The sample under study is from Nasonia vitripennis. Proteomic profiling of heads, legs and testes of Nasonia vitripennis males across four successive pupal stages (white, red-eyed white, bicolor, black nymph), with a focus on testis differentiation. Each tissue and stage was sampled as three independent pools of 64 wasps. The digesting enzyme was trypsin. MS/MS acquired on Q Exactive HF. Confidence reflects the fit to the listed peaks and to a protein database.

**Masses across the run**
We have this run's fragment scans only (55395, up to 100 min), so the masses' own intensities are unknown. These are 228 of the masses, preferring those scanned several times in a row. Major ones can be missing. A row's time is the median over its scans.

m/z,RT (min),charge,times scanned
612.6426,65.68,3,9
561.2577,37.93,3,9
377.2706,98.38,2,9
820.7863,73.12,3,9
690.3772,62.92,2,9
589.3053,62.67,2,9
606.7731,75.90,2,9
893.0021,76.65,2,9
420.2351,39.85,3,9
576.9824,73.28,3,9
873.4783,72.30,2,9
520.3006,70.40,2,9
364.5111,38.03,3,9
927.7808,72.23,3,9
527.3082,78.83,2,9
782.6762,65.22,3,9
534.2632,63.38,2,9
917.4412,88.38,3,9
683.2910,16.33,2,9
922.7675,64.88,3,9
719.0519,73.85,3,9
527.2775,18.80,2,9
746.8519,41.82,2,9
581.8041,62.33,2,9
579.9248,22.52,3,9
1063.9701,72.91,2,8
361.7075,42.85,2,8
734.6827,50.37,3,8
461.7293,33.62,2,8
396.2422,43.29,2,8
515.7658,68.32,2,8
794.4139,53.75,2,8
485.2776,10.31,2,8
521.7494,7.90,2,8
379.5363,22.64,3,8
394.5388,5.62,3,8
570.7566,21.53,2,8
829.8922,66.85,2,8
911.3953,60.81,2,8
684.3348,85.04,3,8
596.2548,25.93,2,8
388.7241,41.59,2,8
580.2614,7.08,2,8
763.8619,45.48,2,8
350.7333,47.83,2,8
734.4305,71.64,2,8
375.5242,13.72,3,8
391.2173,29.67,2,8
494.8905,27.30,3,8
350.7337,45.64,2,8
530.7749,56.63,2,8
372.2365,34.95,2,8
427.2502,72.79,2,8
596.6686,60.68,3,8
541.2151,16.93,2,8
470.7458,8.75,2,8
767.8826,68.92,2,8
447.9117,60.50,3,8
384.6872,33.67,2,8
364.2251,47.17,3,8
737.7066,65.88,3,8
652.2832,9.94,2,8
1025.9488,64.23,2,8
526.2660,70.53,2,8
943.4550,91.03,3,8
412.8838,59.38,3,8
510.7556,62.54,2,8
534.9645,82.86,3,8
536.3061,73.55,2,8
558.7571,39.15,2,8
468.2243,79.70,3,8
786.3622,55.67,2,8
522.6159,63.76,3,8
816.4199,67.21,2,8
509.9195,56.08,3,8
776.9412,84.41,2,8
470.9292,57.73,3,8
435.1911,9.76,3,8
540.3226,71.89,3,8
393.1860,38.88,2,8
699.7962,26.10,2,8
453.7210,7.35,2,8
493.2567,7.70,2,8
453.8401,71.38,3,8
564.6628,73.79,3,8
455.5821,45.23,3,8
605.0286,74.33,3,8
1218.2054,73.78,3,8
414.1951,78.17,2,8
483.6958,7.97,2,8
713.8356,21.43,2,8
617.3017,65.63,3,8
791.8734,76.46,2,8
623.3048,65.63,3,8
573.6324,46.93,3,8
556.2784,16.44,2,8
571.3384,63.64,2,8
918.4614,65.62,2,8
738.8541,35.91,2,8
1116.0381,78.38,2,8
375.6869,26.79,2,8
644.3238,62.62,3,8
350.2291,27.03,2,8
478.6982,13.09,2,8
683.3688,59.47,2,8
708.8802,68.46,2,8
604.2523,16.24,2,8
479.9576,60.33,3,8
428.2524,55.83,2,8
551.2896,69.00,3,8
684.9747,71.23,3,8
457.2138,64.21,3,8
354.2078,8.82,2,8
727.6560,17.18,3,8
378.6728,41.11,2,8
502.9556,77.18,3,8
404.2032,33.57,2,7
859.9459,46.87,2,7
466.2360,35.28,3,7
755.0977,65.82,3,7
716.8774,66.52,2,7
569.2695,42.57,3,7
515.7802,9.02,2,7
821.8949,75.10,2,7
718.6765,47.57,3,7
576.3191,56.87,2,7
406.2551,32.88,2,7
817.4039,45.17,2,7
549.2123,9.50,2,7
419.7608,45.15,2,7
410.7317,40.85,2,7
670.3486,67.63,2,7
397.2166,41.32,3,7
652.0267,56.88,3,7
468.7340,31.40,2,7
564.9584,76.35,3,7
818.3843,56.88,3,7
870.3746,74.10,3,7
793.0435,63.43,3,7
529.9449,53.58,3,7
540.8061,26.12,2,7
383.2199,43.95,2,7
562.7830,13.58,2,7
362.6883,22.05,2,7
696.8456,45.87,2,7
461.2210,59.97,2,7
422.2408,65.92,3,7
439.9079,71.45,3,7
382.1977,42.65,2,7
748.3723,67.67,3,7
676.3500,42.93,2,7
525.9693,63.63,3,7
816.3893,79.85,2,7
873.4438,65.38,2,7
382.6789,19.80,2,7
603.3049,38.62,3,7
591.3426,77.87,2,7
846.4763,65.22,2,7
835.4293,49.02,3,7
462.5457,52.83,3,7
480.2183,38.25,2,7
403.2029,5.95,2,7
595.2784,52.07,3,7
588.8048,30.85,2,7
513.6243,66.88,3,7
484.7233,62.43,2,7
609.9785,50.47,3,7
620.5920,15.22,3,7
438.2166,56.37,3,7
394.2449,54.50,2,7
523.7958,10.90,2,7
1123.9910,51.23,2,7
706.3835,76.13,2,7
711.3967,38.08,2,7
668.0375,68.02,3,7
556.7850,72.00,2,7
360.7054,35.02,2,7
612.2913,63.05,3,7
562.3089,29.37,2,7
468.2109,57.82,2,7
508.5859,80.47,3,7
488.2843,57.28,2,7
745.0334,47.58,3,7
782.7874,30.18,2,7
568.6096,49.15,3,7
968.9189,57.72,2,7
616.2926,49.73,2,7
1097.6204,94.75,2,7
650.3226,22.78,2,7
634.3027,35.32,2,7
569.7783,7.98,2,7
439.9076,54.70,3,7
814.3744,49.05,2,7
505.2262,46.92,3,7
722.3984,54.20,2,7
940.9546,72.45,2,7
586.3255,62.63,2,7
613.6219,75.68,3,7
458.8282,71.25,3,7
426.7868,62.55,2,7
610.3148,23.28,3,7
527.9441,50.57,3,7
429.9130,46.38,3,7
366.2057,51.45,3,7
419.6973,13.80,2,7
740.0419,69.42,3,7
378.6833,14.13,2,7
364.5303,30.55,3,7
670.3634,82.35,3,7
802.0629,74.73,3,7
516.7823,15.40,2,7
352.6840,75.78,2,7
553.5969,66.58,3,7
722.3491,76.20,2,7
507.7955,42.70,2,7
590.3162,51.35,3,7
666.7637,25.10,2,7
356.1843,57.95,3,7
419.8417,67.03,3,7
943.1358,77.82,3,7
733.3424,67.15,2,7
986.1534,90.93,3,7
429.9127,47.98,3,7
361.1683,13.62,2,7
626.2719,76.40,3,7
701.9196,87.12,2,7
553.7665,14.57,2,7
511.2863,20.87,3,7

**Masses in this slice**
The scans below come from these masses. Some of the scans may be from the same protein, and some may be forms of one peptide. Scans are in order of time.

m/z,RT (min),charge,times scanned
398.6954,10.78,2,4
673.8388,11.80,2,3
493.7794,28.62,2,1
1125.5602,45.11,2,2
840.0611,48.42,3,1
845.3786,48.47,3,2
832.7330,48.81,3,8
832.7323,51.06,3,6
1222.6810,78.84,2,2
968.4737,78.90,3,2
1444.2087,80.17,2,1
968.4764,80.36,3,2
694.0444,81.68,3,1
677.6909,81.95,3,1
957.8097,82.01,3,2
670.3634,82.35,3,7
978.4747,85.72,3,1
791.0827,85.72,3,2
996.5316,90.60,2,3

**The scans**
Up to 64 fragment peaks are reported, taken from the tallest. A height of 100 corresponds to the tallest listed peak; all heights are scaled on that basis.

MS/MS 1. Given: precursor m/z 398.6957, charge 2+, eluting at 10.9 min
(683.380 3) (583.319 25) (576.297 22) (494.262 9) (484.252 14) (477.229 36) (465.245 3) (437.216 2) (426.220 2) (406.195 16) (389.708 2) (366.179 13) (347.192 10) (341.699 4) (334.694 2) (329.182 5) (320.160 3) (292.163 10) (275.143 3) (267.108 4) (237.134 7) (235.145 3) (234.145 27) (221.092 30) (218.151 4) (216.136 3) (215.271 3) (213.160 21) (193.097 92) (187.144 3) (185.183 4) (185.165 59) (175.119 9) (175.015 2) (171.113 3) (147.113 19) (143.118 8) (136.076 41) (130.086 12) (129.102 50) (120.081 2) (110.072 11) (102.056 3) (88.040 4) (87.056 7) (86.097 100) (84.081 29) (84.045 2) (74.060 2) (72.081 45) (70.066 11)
Possible identities:
1. GYVAGDSK | 0.99
From: Elongation factor 1-alpha (100114226, A0A7M7LUH4)
Ions assigned: {"a2": 193.097, "y1-H2O": 129.102, "immonium V": 72.081, "immonium Y": 136.076, "y5": 477.229, "b2": 221.092, "immonium K-NH3": 84.081, "y2": 234.145, "y6": 576.297, "y1": 147.113, "y4": 406.195, "y1-NH3": 130.086, "a3": 292.163, "internal-VA-CO": 143.118, "immonium D": 88.040, "internal-VA": 171.113, "b3": 320.160, "y2-H2O": 216.136}

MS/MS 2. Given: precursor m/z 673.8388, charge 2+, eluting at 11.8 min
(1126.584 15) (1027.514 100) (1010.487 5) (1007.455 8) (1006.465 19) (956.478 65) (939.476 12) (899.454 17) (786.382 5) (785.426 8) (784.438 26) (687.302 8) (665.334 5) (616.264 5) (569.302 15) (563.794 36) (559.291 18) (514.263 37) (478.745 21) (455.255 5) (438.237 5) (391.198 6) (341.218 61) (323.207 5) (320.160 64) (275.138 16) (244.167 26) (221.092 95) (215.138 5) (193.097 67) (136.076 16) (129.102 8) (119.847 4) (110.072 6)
Compared with scan 1, this peptide measures about 550.29 Da heavier. Shared peaks include scan 1's b2 and b3. Shifted by that mass: scan 1's y2 to 784.438 (y7 here), y4 to 956.478 (y9 here), y5 to 1027.514 (y10 here), y6 to 1126.584 (y11 here).
Possible identities:
1. GYVAGDSKNNPPK | 0.99
From: Elongation factor 1-alpha (100114226, A0A7M7LUH4)
Ions assigned: {"y10": 1027.514, "b2": 221.092, "a2": 193.097, "y9": 956.478, "b3": 320.160, "y3": 341.218, "y10++": 514.263, "y11++": 563.794, "y2": 244.167, "y7": 784.438, "y9++": 478.745, "b10": 1006.465, "y8": 899.454, "immonium Y": 136.076, "y11": 1126.584, "y5": 569.302, "y1-H2O": 129.102, "b4": 391.198, "y10-NH3": 1010.487, "y4": 455.255, "precursor-NH3++": 665.334, "y3-H2O": 323.207, "y4-NH3": 438.237}

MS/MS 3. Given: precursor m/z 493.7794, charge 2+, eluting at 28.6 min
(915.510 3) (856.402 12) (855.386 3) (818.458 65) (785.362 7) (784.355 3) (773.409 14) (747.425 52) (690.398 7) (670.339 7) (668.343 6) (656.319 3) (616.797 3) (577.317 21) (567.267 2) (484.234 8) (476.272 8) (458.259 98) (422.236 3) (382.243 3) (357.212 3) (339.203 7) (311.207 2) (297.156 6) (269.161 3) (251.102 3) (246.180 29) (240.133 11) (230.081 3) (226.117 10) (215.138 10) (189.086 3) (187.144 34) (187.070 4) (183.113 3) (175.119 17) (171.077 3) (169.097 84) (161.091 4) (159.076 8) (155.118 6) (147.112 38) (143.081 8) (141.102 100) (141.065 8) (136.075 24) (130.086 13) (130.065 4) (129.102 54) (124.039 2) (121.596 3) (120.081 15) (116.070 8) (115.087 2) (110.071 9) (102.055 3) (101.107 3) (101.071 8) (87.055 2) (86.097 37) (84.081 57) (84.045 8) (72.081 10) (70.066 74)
Possible identities:
1. APAGLTTEVK | 0.99
From: Elongation factor 1-alpha (100114226, A0A7M7LUH4)
Ions assigned: {"a2": 141.102, "y9++": 458.259, "b2": 169.097, "immonium P": 70.066, "y8": 818.458, "immonium K-NH3": 84.081, "y1-H2O": 129.102, "y7": 747.425, "y1": 147.112, "immonium L/I": 86.097, "internal-LT-CO": 187.144, "y2": 246.180, "y5": 577.317, "y1-NH3": 130.086, "b3": 240.133, "immonium V": 72.081, "internal-LT": 215.138, "internal-PAG": 226.117, "y4": 476.272, "immonium E-H2O": 84.045, "internal-PAGL": 339.203, "y6": 690.398, "b4": 297.156, "immonium K": 101.107, "immonium E": 102.055, "a4": 269.161, "y9": 915.510, "y3-H2O": 357.212}

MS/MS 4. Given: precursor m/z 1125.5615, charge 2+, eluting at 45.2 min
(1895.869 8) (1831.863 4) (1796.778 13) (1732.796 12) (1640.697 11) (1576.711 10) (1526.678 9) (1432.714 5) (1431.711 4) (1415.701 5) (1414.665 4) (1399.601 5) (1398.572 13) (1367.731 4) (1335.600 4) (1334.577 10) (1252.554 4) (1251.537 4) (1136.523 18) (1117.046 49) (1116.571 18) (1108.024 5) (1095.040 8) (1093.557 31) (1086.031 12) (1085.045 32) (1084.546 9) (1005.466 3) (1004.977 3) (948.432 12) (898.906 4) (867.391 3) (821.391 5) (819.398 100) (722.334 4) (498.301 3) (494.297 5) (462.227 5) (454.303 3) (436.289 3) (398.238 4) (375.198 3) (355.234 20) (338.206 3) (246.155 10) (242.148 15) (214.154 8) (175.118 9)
Possible identities:
1. QLIVGVNKM[Oxidation]DSTEPPYSEAR | 0.99
From: Elongation factor 1-alpha (100114226, A0A7M7LUH4)
Ions assigned: {"y7": 819.398, "precursor-NH3++": 1117.046, "precursor-CH4SO++": 1093.557, "b3": 355.234, "precursor-H2O++": 1116.571, "y10": 1136.523, "b2": 242.148, "y12": 1398.572, "y16": 1796.778, "y16-CH4SO": 1732.796, "y8": 948.432, "y14": 1640.697, "y12-CH4SO": 1334.577, "y14-CH4SO": 1576.711, "y2": 246.155, "y13": 1526.678, "y1": 175.118, "a2": 214.154, "y17": 1895.869, "b13 M+1": 1432.714, "y4": 462.227, "b5-NH3": 494.297, "b13-NH3": 1414.665, "b13": 1431.711, "y17-CH4SO": 1831.863, "y11": 1251.537, "y16++": 898.906, "y6": 722.334, "y18++": 1004.977, "b4": 454.303, "b3-NH3": 338.206, "y3": 375.198, "b4-H2O": 436.289}

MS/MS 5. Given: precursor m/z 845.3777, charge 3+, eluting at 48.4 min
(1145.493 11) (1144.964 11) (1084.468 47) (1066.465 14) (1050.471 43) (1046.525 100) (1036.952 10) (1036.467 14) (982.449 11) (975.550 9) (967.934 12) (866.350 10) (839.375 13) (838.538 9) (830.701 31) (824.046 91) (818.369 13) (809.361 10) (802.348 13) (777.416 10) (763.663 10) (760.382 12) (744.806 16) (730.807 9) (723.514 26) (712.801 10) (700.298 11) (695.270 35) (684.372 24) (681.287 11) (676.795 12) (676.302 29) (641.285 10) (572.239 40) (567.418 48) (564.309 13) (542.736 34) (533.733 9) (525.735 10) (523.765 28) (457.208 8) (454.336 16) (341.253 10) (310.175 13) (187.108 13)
Possible identities:
1. SVEM[Oxidation]HHEALTEAVPGDNVGFNVK plus a calcium ion in place of two protons (+37.947 Da), site not determined | 0.40
2. something unlisted | 0.60
From: Elongation factor 1-alpha (100114226, A0A7M7LUH4), if the peptide is right
Ions assigned: {"y10": 1046.525, "precursor-CH4SO+++": 824.046, "b9": 1050.471, "b12++": 695.270, "y10++": 523.765, "b13++": 744.806, "y19++": 1036.467, "precursor-H2O+++": 839.375, "b7-CH4SO": 802.348, "y5": 564.309, "b2": 187.108, "y18++": 967.934, "b21++": 1144.964, "y7": 777.416, "b7": 866.350, "b9++": 525.735}

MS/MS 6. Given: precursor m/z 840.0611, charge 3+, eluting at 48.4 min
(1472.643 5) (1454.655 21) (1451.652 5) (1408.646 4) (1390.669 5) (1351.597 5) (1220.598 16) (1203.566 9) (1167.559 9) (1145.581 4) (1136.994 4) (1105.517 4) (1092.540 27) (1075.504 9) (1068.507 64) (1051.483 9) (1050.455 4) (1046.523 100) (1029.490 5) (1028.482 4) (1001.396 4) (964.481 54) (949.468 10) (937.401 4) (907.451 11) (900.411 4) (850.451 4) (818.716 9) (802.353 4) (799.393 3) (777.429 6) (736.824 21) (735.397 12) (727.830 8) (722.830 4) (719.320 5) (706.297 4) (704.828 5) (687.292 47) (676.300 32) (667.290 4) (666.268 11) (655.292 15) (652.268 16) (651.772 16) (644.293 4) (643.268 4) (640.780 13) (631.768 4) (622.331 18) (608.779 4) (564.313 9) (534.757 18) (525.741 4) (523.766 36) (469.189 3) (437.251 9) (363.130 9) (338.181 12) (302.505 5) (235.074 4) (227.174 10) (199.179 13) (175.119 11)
Possible identities:
1. SVEM[Oxidation]HHEALTEAVPGDNVGFNVK with a sodium ion in place of a proton (+21.982 Da); the site is not settled | 0.40
2. something unlisted | 0.60
From: Elongation factor 1-alpha (100114226, A0A7M7LUH4), if the peptide is right
Ions assigned: {"y10": 1046.523, "b12++": 687.292, "y10++": 523.766, "b13-H2O": 1454.655, "b13++": 736.824, "b11++ M+1": 652.268, "b11++": 651.772, "y9": 949.468, "y5": 564.313, "b13-H2O++": 727.830, "y7": 777.429, "y10-NH3": 1029.490, "b13": 1472.643, "y14-NH3": 1451.652, "y19++": 1028.482, "b9": 1050.455, "y11": 1145.581, "b21++": 1136.994, "b13-CH4SO": 1408.646, "b9++": 525.741, "b8++": 469.189}

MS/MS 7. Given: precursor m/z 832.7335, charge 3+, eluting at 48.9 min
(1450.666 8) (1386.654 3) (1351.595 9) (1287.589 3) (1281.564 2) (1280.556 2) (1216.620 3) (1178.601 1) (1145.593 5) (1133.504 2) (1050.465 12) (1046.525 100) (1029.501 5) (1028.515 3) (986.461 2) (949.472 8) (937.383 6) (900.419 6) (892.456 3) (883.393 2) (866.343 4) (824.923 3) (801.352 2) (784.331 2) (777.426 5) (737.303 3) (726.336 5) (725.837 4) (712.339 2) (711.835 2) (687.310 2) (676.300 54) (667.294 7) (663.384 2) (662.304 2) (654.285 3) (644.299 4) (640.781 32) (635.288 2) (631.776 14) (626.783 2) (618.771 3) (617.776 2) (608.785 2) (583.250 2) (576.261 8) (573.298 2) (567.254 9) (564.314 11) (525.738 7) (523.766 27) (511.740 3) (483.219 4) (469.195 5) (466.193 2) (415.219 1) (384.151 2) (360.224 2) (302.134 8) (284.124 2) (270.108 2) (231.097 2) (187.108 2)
Possible identities:
1. SVEM[Oxidation]HHEALTEAVPGDNVGFNVK | 0.99
From: Elongation factor 1-alpha (100114226, A0A7M7LUH4)
Ions assigned: {"y10": 1046.525, "b12++": 676.300, "b11++": 640.781, "y10++": 523.766, "b11-H2O++": 631.776, "b9": 1050.465, "y5": 564.314, "b10-H2O++": 567.254, "b12": 1351.595, "y9": 949.472, "b13": 1450.666, "b10++": 576.261, "internal-TEA": 302.134, "b9++": 525.738, "b12-H2O++": 667.294, "b8": 937.383, "y10-NH3": 1029.501, "y7": 777.426, "y11": 1145.593, "b8++": 469.195, "b13++ M+1": 726.336, "b13++": 725.837, "internal-PGDNV": 483.219, "b7": 866.343, "y8": 892.456, "b12-CH4SO": 1287.589, "b6": 737.303, "y10-H2O": 1028.515, "internal-PGDN": 384.151, "internal-TE": 231.097, "internal-PGD": 270.108, "y6": 663.384, "b11 M+1": 1281.564, "y11++": 573.298, "b2": 187.108, "b11": 1280.556, "y3": 360.224, "b10-H2O": 1133.504, "internal-TEA-H2O": 284.124, "internal-EALT": 415.219}

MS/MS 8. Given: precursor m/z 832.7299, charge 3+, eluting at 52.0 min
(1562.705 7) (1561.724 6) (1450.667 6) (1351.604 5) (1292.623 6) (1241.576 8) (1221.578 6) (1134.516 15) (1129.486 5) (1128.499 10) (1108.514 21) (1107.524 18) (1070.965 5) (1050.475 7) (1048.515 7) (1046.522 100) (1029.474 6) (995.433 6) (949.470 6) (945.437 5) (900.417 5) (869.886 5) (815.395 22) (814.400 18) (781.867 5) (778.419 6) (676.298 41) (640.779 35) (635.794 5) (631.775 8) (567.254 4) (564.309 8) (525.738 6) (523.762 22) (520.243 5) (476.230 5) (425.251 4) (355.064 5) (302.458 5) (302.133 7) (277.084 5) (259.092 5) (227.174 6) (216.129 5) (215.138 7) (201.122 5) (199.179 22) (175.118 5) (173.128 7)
Same precursor as scan 7, but 3 min later. Recurring here: scan 7's b11++, b12, b12++, b13, y5, y9, y10 and y10++.
Possible identities:
1. SVEM[Oxidation]HHEALTEAVPGDNVGFNVK | 0.90
From: Elongation factor 1-alpha (100114226, A0A7M7LUH4)
Ions assigned: {"y10": 1046.522, "b12++": 676.298, "b11++": 640.779, "y10++": 523.762, "b11-H2O++": 631.775, "y5": 564.309, "internal-TEA": 302.133, "internal-LT": 215.138, "b9": 1050.475, "y9": 949.470, "b13": 1450.667, "b19++": 995.433, "b9++": 525.738, "internal-EM[Oxidation]": 277.084, "b12": 1351.604, "b10-H2O++": 567.254}

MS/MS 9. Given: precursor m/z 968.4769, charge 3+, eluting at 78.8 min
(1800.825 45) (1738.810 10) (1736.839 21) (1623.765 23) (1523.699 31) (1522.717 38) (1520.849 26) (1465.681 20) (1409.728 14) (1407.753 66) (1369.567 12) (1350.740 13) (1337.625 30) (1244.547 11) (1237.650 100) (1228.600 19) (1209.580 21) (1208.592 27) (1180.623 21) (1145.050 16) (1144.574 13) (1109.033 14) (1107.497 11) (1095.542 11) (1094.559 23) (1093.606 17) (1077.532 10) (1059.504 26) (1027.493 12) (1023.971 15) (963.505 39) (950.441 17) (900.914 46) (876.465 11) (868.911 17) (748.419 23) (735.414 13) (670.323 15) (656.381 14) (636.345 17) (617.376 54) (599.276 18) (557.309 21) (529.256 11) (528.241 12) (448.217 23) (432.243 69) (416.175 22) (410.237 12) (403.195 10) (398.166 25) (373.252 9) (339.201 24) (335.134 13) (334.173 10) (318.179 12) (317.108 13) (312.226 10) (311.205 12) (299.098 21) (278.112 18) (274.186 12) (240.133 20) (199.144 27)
Possible identities:
1. IGYNPAAVAFVPISGW[Oxidation]HGDNM[Oxidation]LEPSTK | 0.35
2. something unlisted | 0.65
From: Elongation factor 1-alpha (100114226, A0A7M7LUH4), if the peptide is right
Ions assigned: {"y4": 432.243, "y16++": 900.914, "y16": 1800.825, "y19++": 1059.504, "internal-PAAV": 339.201, "b4": 448.217, "internal-PAAVAF": 557.309, "internal-PAA": 240.133, "y23++": 1228.600, "b6-NH3": 599.276, "y16-CH4SO++": 868.911, "y17++": 950.441, "b7-NH3": 670.323, "y18++": 1023.971, "y20++": 1109.033, "y21++": 1144.574, "internal-GYN": 335.134, "internal-VAF": 318.179, "internal-PAAVA": 410.237, "b5-NH3": 528.241, "y19-CH4SO++": 1027.493, "y10": 1107.497, "y11": 1244.547, "b3": 334.173}

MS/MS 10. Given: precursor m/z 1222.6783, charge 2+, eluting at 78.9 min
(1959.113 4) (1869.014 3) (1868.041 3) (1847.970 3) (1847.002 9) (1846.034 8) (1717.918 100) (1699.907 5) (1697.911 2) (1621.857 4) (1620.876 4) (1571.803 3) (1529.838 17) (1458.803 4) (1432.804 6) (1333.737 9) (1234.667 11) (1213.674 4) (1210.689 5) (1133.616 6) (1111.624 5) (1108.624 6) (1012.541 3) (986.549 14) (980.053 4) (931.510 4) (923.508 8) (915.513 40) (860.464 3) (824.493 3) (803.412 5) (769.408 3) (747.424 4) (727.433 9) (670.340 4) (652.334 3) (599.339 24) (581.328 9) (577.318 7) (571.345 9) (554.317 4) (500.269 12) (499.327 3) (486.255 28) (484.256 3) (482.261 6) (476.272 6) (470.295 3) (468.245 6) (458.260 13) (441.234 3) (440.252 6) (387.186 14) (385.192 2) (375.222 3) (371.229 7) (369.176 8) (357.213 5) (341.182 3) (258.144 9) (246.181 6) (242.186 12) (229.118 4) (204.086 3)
Against scan 3, this peptide measures about 1457.80 Da heavier. Recurring here: scan 3's y2, y4, y5, y7 and y9. Shifted by that mass: scan 3's b3 to 1697.911 (b17 here).
Possible identities:
1. VETGVLKPGMVVTFAPAGLTTEVK | 0.99
From: Elongation factor 1-alpha (100114226, A0A7M7LUH4)
Ions assigned: {"y17": 1717.918, "y9": 915.513, "b5": 486.255, "b6": 599.339, "b15": 1529.838, "y10": 986.549, "b4": 387.186, "y4-H2O": 458.260, "internal-LK": 242.186, "y12": 1234.667, "a6": 571.345, "internal-TGV": 258.144, "b6-H2O": 581.328, "y13": 1333.737, "b7": 727.433, "y18++": 923.508, "y18": 1846.034, "b4-H2O": 369.176, "y5": 577.318, "internal-TGVL": 371.229, "y2": 246.181, "y22++": 1108.624, "b5-H2O": 468.245, "y14": 1432.804, "y11": 1133.616, "y4": 476.272, "internal-PAGLT": 440.252, "b12": 1210.689, "y17-H2O": 1699.907, "b11": 1111.624, "y3-H2O": 357.213, "y16": 1620.876, "b14": 1458.803, "precursor-H2O++": 1213.674, "y19++": 980.053, "y19": 1959.113, "b2": 229.118, "y7": 747.424, "b8": 824.493, "b10": 1012.541, "internal-PGMVV": 484.256, "b19": 1868.041, "y3": 375.222, "b17": 1697.911, "internal-PGMV": 385.192}

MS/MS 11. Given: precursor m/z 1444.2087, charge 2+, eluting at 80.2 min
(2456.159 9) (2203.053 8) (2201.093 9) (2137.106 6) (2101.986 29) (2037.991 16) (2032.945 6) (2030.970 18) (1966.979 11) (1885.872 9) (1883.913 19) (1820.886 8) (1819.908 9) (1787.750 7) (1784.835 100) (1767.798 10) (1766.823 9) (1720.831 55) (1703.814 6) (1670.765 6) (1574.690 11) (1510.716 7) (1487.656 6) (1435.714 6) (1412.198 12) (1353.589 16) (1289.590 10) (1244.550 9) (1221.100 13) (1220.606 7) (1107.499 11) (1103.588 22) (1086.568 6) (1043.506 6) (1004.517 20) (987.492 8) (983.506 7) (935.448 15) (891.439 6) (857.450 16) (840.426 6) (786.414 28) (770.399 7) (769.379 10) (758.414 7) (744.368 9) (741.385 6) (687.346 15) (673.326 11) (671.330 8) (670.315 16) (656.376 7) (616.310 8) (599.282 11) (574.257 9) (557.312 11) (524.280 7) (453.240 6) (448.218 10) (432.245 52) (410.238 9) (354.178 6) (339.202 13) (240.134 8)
Possible identities:
1. IGYNPAAVAFVPISGWHGDNM[Oxidation]LEPSTK | 0.99
From: Elongation factor 1-alpha (100114226, A0A7M7LUH4)
Ions assigned: {"y16": 1784.835, "y16-CH4SO": 1720.831, "y4": 432.245, "y19": 2101.986, "b8": 786.414, "b11": 1103.588, "b10": 1004.517, "y17": 1883.913, "y18": 2030.970, "b9": 857.450, "y19-CH4SO": 2037.991, "b7-NH3": 670.315, "b7": 687.346, "y8": 935.448, "internal-PAAV": 339.202, "y23++ M+1": 1221.100, "y10": 1107.499, "b6-NH3": 599.282, "y14": 1574.690, "b4": 448.218, "y16-NH3": 1767.798, "b8-NH3": 769.379, "b23": 2456.159, "y11": 1244.550, "b18-H2O": 1819.908, "y20": 2201.093, "internal-PAAVA": 410.238, "y16-H2O": 1766.823, "b6": 616.310, "b10-NH3": 987.492, "internal-PAA": 240.134, "b18-NH3": 1820.886, "a8": 758.414, "y23++": 1220.606, "b11-NH3": 1086.568, "y10-CH4SO": 1043.506, "y13": 1487.656, "internal-NPAA": 354.178, "b9-NH3": 840.426, "precursor-NH3++": 1435.714, "y15-NH3": 1670.765}

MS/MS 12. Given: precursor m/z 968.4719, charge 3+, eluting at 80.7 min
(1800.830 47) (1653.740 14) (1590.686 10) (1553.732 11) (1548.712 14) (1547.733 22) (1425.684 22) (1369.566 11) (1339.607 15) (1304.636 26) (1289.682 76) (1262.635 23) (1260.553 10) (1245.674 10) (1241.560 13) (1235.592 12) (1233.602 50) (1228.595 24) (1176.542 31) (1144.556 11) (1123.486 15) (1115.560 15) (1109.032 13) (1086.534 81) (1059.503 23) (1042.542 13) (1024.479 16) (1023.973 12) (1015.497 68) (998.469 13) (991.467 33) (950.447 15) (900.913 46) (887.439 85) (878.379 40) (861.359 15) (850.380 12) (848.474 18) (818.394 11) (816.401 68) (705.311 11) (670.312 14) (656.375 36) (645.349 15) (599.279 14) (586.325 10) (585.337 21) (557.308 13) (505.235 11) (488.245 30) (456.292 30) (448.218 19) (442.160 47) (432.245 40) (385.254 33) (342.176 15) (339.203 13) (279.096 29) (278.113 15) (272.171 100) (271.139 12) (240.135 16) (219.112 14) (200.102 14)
Possible identities:
1. IGYNPAAVAFVPISGWHGDNM[Dioxidation]LEPSTK | 0.40
2. something unlisted | 0.60
From: Elongation factor 1-alpha (100114226, A0A7M7LUH4), if the peptide is right
Ions assigned: {"y16": 1800.830, "y16++": 900.913, "y4": 432.245, "y23++": 1228.595, "y19++": 1059.503, "b4": 448.218, "y18++ M+1": 1024.479, "y10": 1123.486, "y17++": 950.447, "b7-NH3": 670.312, "b6-NH3": 599.279, "y20++": 1109.032, "y18++": 1023.973, "y21++": 1144.556, "y11": 1260.553, "y14": 1590.686}

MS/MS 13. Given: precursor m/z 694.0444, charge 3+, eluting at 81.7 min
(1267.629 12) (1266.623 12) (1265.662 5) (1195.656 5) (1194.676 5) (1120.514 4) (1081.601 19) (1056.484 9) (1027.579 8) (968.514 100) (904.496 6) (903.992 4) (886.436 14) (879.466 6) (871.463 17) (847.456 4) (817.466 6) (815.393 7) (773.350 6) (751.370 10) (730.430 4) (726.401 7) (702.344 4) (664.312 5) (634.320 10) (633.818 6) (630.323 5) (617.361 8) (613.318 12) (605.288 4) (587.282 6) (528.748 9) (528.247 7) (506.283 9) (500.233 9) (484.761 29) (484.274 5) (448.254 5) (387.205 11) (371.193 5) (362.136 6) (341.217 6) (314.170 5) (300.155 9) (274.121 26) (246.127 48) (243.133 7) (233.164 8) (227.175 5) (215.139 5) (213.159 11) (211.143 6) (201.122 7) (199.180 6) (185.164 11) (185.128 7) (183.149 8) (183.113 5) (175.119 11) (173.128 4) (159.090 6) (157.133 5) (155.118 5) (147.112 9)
Possible identities:
1. C[Carbamidomethyl]LIEALDAILPPSRPTDKA | 0.90
From: Elongation factor 1-alpha (100114226, A0A7M7LUH4)
Ions assigned: {"y9": 968.514, "a2": 246.127, "y9++": 484.761, "b2": 274.121, "y10": 1081.601, "y8": 871.463, "b8": 886.436, "b3": 387.205, "internal-ALD": 300.155, "internal-LP-CO": 183.149, "internal-IE": 243.133, "y2-NH3": 201.122, "b7": 815.393, "internal-AL": 185.128, "internal-LI-CO": 199.180, "internal-LP": 211.143, "y17++ M+1": 904.496, "b5": 587.282, "internal-AL-CO": 157.133, "internal-ALDA": 371.193, "internal-IEA": 314.170, "internal-IE-CO": 215.139, "internal-LI": 227.175, "y11": 1194.676, "y17++": 903.992, "y16++": 847.456}

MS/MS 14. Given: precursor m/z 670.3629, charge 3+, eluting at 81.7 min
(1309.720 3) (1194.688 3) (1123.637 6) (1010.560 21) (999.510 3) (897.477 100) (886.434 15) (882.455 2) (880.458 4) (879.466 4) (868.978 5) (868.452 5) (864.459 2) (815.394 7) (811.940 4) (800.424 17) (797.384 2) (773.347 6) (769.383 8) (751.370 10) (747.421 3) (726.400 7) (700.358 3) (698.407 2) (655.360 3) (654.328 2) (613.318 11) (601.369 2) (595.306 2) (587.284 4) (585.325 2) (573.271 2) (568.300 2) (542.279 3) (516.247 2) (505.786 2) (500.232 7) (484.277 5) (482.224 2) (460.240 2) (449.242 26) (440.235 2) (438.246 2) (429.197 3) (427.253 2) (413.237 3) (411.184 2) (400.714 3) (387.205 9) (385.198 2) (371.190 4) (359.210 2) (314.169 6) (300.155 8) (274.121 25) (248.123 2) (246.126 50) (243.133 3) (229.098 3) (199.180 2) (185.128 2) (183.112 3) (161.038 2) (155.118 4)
Relative to scan 13, this peptide measures about 71.04 Da lighter. The peaks in common include scan 13's b2, b3, b5, b7 and b8. Shifted by that mass, divided by the ion's charge: scan 13's y8 to 800.424 (y7 here), y9 to 897.477 (y8 here), y9++ to 449.242 (y8++ here), y10 to 1010.560 (y9 here), y11 to 1123.637 (y10 here).
Possible identities:
1. C[Carbamidomethyl]LIEALDAILPPSRPTDK | 0.99
From: Elongation factor 1-alpha (100114226, A0A7M7LUH4)
Ions assigned: {"y8": 897.477, "a2": 246.126, "y8++": 449.242, "b2": 274.121, "y9": 1010.560, "y7": 800.424, "b8": 886.434, "b3": 387.205, "y5-NH3++": 300.155, "b7": 815.394, "y10": 1123.637, "internal-IEA": 314.169, "y15++": 811.940, "b5": 587.284, "y8-H2O": 879.466, "internal-ALDA": 371.190, "y8-NH3": 880.458, "b6": 700.358, "y14++": 747.421, "internal-LDAI": 413.237, "y11": 1194.688, "y7++": 400.714, "b9": 999.510, "y12++": 655.360, "y12": 1309.720, "internal-IE": 243.133, "internal-EALD": 429.197, "b4": 516.247, "internal-LIEA": 427.253, "b7-H2O": 797.384, "y9++": 505.786, "a3": 359.210, "internal-PPSR": 438.246, "y8-H2O++": 440.235, "internal-AL": 185.128, "y4": 460.240}

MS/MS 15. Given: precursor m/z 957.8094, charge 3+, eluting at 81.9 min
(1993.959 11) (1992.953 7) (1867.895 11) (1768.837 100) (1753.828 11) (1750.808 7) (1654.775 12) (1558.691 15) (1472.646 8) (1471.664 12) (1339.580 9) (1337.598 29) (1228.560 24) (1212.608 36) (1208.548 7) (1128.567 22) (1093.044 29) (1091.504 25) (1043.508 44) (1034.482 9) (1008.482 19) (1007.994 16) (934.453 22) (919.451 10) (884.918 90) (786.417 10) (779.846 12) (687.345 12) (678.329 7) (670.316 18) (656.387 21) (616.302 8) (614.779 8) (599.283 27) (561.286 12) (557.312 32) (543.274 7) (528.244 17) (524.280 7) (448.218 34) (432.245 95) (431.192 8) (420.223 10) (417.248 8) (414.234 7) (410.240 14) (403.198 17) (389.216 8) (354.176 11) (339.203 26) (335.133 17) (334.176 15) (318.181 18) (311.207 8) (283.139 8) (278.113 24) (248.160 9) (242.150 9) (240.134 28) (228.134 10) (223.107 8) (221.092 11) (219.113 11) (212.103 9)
Against scan 11, the neutral mass is about 16.00 Da lighter. The peaks in common include that scan's b4, b6, b7, b8 and y4. Shifted by that mass: that scan's y8 to 919.451, y10 to 1091.504, y11 to 1228.560, y13 to 1471.664, y14 to 1558.691.
Possible identities:
1. IGYNPAAVAFVPISGWHGDNMLEPSTK | 0.99
From: Elongation factor 1-alpha (100114226, A0A7M7LUH4)
Ions assigned: {"y16": 1768.837, "y4": 432.245, "y16++": 884.918, "y19++": 1043.508, "y23++": 1212.608, "b4": 448.218, "y20++": 1093.044, "internal-PAA": 240.134, "b6-NH3": 599.283, "internal-PAAV": 339.203, "y10": 1091.504, "y11": 1228.560, "internal-YN": 278.113, "y17++": 934.453, "y21++": 1128.567, "internal-VAF": 318.181, "b7-NH3": 670.316, "b5-NH3": 528.244, "internal-GYN": 335.133, "y18++": 1007.994, "b3": 334.176, "y14": 1558.691, "internal-PAAVA": 410.240, "b7": 687.345, "y5": 561.286, "y13": 1471.664, "y14++": 779.846, "internal-NPAA": 354.176, "y17": 1867.895, "internal-AF": 219.113, "internal-GY": 221.092, "y8": 919.451, "b8": 786.417, "a4": 420.223, "internal-AAV": 242.150, "y9": 1034.482, "y2": 248.160, "internal-NP": 212.103, "b4-NH3": 431.192, "y11++": 614.779, "internal-AVAF": 389.216, "b6": 616.302, "internal-NPA": 283.139, "internal-VAFV": 417.248, "y16-H2O": 1750.808, "y5-H2O": 543.274, "y4-H2O": 414.234}

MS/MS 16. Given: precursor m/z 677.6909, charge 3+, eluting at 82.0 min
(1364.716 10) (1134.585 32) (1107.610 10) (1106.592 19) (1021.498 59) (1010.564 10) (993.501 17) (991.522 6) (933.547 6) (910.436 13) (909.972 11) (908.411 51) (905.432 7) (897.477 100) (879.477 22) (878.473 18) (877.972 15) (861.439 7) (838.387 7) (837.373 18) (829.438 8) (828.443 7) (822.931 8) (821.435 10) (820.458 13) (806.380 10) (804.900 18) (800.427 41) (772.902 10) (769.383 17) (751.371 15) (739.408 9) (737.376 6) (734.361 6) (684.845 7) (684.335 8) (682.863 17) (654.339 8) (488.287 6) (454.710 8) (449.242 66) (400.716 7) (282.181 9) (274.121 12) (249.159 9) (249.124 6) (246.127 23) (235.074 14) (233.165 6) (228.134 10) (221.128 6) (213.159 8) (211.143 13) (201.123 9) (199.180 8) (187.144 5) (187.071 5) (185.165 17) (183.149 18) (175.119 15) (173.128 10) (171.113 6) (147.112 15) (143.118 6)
Possible identities:
1. C[Carbamidomethyl]LIEALDAILPPSRPTDK plus a sodium ion in place of a proton (+21.982 Da), site not determined | 0.40
2. something unlisted | 0.60
From: Elongation factor 1-alpha (100114226, A0A7M7LUH4), if the peptide is right
Ions assigned: {"y8": 897.477, "y8++": 449.242, "b9": 1021.498, "b8": 908.411, "y7": 800.427, "b10": 1134.585, "a2": 246.127, "y16++": 879.477, "a10": 1106.592, "b7": 837.373, "internal-LP-CO": 183.149, "a9": 993.501, "y1": 147.112, "internal-LP": 211.143, "b2": 274.121, "y9": 1010.564, "y15++": 822.931, "y7++": 400.716, "internal-DA": 187.071}

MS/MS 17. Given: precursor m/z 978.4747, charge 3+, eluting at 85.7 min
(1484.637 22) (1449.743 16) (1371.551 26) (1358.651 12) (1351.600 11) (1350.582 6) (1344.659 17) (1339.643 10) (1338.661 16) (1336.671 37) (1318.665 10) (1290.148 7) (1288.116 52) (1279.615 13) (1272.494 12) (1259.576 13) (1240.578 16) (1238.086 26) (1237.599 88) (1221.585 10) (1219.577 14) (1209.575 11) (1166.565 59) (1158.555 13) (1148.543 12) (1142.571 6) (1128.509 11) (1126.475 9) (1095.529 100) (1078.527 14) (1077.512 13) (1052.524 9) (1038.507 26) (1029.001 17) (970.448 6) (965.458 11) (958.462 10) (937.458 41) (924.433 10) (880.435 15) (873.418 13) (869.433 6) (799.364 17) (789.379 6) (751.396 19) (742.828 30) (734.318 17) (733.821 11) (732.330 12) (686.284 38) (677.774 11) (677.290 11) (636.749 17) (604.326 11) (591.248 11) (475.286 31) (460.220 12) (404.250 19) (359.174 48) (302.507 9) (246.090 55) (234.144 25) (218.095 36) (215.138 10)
Possible identities:
1. NMITGTSQADC[Carbamidomethyl]AVLIVAAGTGEFEAGISK with a sodium ion in place of a proton (+21.982 Da); the site is not settled | 0.90
From: Elongation factor 1-alpha (100114226, A0A7M7LUH4)
Ions assigned: {"y11": 1095.529, "y13": 1237.599, "y12": 1166.565, "b2": 246.090, "y26++": 1288.116, "b3": 359.174, "y9": 937.458, "y14": 1336.671, "a2": 218.095, "y5": 475.286, "b13": 1371.551, "y10": 1038.507, "y2": 234.144, "b14": 1484.637, "y4": 404.250, "y7": 751.396, "y27++": 1344.659, "y15": 1449.743, "y8": 880.435, "y23++": 1158.555, "y11-H2O": 1077.512, "b12": 1272.494, "b4": 460.220, "y6": 604.326, "y14-H2O": 1318.665, "internal-IT": 215.138}

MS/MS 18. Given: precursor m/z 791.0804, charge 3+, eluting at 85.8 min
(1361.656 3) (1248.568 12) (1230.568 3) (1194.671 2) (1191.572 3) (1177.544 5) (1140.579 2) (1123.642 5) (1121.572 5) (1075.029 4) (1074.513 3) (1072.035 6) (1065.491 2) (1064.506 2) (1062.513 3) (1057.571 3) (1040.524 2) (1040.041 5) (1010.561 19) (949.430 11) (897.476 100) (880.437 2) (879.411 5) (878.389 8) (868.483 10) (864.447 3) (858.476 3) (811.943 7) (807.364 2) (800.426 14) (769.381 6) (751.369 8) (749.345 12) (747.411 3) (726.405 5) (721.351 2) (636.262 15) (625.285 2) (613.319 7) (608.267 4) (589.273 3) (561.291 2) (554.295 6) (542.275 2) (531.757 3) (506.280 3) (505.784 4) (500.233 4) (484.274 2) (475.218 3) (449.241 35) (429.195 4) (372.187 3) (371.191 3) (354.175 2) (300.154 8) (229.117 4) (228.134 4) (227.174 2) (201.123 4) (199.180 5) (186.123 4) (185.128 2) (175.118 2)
Against scan 14, this peptide measures about 362.15 Da heavier. Recurring here: scan 14's y8, y8++, y9, y9++, y10, y11, y14++ and y15++. Moved by the same mass: scan 14's b2 to 636.262 (b6 here), b3 to 749.345 (b7 here), b4 to 878.389 (b8 here), b5 to 949.430 (b9 here), b6 to 1062.513 (b10 here).
Possible identities:
1. ADGKC[Trioxidation]LIEALDAILPPSRPTDK | 0.85
2. something unlisted | 0.15
From: Elongation factor 1-alpha (100114226, A0A7M7LUH4)
Ions assigned: {"y8": 897.476, "y8++": 449.241, "y9": 1010.561, "b6": 636.262, "y7": 800.426, "b7": 749.345, "b12": 1248.568, "b9": 949.430, "y16++": 868.483, "b8": 878.389, "internal-ALD": 300.154, "y15++": 811.943, "internal-LI-CO": 199.180, "b11": 1177.544, "y10": 1123.642, "y9++": 505.784, "internal-EALD": 429.195, "a6": 608.267, "internal-LD": 229.117, "internal-LD-CO": 201.123, "internal-GK": 186.123, "b10": 1062.513, "b10++": 531.757, "b13": 1361.656, "b9++": 475.218, "y14++": 747.411, "internal-ALDA": 371.191, "b4": 372.187, "b11++": 589.273, "b12-H2O": 1230.568, "y8-NH3": 880.437, "b4-H2O": 354.175, "internal-LI": 227.174, "internal-AL": 185.128, "y11": 1194.671, "a7": 721.351}

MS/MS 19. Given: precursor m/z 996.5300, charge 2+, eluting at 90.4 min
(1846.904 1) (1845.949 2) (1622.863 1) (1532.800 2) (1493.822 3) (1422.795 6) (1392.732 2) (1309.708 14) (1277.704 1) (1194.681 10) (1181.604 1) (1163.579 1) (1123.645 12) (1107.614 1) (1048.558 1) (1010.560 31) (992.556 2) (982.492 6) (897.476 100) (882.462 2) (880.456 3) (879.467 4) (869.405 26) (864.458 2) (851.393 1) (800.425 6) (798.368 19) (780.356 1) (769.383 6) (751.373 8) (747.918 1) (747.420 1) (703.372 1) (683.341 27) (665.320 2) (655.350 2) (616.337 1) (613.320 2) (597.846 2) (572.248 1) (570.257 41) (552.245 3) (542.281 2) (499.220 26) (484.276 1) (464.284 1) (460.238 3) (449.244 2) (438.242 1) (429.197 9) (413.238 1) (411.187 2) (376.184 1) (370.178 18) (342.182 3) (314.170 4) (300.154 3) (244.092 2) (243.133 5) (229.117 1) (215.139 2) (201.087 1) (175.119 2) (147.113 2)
Against scan 14, the neutral mass is about 17.02 Da lighter. Recurring here: that scan's y4, y7, y8, y9, y10, y11, y12 and y14++. Shifted by that mass: scan 14's b3 to 370.178, b4 to 499.220, b5 to 570.257, b6 to 683.341, b7 to 798.368.
Possible identities:
1. C[Pyro-carbamidomethyl]LIEALDAILPPSRPTDK | 0.70
2. something unlisted | 0.30
From: Elongation factor 1-alpha (100114226, A0A7M7LUH4), if the peptide is right
Ions assigned: {"y8": 897.476, "b5": 570.257, "y9": 1010.560, "b6": 683.341, "b4": 499.220, "b8": 869.405, "b7": 798.368, "b3": 370.178, "y12": 1309.708, "y10": 1123.645, "y11": 1194.681, "internal-EALD": 429.197, "y7": 800.425, "b9": 982.492, "y13": 1422.795, "internal-IE": 243.133, "internal-IEA": 314.170, "y8-H2O": 879.467, "a3": 342.182, "y4": 460.238, "y14": 1493.822, "b5-H2O": 552.245, "y8-NH3": 880.456, "internal-ALD": 300.154, "y11++": 597.846, "b14": 1532.800, "internal-IE-CO": 215.139, "y9-H2O": 992.556, "y1": 147.113, "b17": 1845.949, "a6": 655.350, "internal-PPSR": 438.242, "b8-H2O": 851.393, "y6": 703.372, "internal-LDAI": 413.238, "y5": 616.337, "y14++ M+1": 747.918, "internal-EA": 201.087, "b7-H2O": 780.356, "y14++": 747.420, "y15": 1622.863, "internal-LD": 229.117}

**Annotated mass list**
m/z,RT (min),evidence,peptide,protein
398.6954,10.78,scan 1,GYVAGDSK,Elongation factor 1-alpha (A0A7M7LUH4)
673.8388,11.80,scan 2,GYVAGDSKNNPPK,Elongation factor 1-alpha (A0A7M7LUH4)
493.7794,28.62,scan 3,APAGLTTEVK,Elongation factor 1-alpha (A0A7M7LUH4)
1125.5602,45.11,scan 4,QLIVGVNKM[Oxidation]DSTEPPYSEAR,Elongation factor 1-alpha (A0A7M7LUH4)
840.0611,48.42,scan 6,SVEM[Oxidation]HHEALTEAVPGDNVGFNVK with a sodium ion in place of a proton (+21.982 Da); the site is not settled (only a guess),"Elongation factor 1-alpha (A0A7M7LUH4), if the peptide is right"
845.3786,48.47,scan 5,SVEM[Oxidation]HHEALTEAVPGDNVGFNVK + a calcium ion in place of two protons (+37.947 Da) (site open) (only a guess),"Elongation factor 1-alpha (A0A7M7LUH4), if the peptide is right"
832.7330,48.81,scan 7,SVEM[Oxidation]HHEALTEAVPGDNVGFNVK,Elongation factor 1-alpha (A0A7M7LUH4)
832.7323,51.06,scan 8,SVEM[Oxidation]HHEALTEAVPGDNVGFNVK,Elongation factor 1-alpha (A0A7M7LUH4)
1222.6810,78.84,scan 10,VETGVLKPGMVVTFAPAGLTTEVK,Elongation factor 1-alpha (A0A7M7LUH4)
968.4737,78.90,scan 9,IGYNPAAVAFVPISGW[Oxidation]HGDNM[Oxidation]LEPSTK (only a guess),"Elongation factor 1-alpha (A0A7M7LUH4), if the peptide is right"
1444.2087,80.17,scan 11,IGYNPAAVAFVPISGWHGDNM[Oxidation]LEPSTK,Elongation factor 1-alpha (A0A7M7LUH4)
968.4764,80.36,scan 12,IGYNPAAVAFVPISGWHGDNM[Dioxidation]LEPSTK (only a guess),"Elongation factor 1-alpha (A0A7M7LUH4), if the peptide is right"
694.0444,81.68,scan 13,C[Carbamidomethyl]LIEALDAILPPSRPTDKA,Elongation factor 1-alpha (A0A7M7LUH4)
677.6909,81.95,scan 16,C[Carbamidomethyl]LIEALDAILPPSRPTDK with a sodium ion in place of a proton (+21.982 Da); the site is not settled (only a guess),"Elongation factor 1-alpha (A0A7M7LUH4), if the peptide is right"
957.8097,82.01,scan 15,IGYNPAAVAFVPISGWHGDNMLEPSTK,Elongation factor 1-alpha (A0A7M7LUH4)
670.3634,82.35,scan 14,C[Carbamidomethyl]LIEALDAILPPSRPTDK,Elongation factor 1-alpha (A0A7M7LUH4)
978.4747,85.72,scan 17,NMITGTSQADC[Carbamidomethyl]AVLIVAAGTGEFEAGISK with a sodium ion in place of a proton (+21.982 Da) (unlocalised),Elongation factor 1-alpha (A0A7M7LUH4)
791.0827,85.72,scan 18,ADGKC[Trioxidation]LIEALDAILPPSRPTDK,Elongation factor 1-alpha (A0A7M7LUH4)
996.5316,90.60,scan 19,C[Pyro-carbamidomethyl]LIEALDAILPPSRPTDK (uncertain),"Elongation factor 1-alpha (A0A7M7LUH4), if the peptide is right"

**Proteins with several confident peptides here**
- Scans 1, 2, 3, 4, 7, 8, 10, 11, 13, 14, 15, 17 and 18: 11 peptides of Elongation factor 1-alpha (100114226, A0A7M7LUH4). These scans cover residues 101-129, 147-166, 181-207, 223-245, 267-313 and 323-335 of its 461 residues. Scans 5, 6, 9, 12, 16 and 19 may belong here too.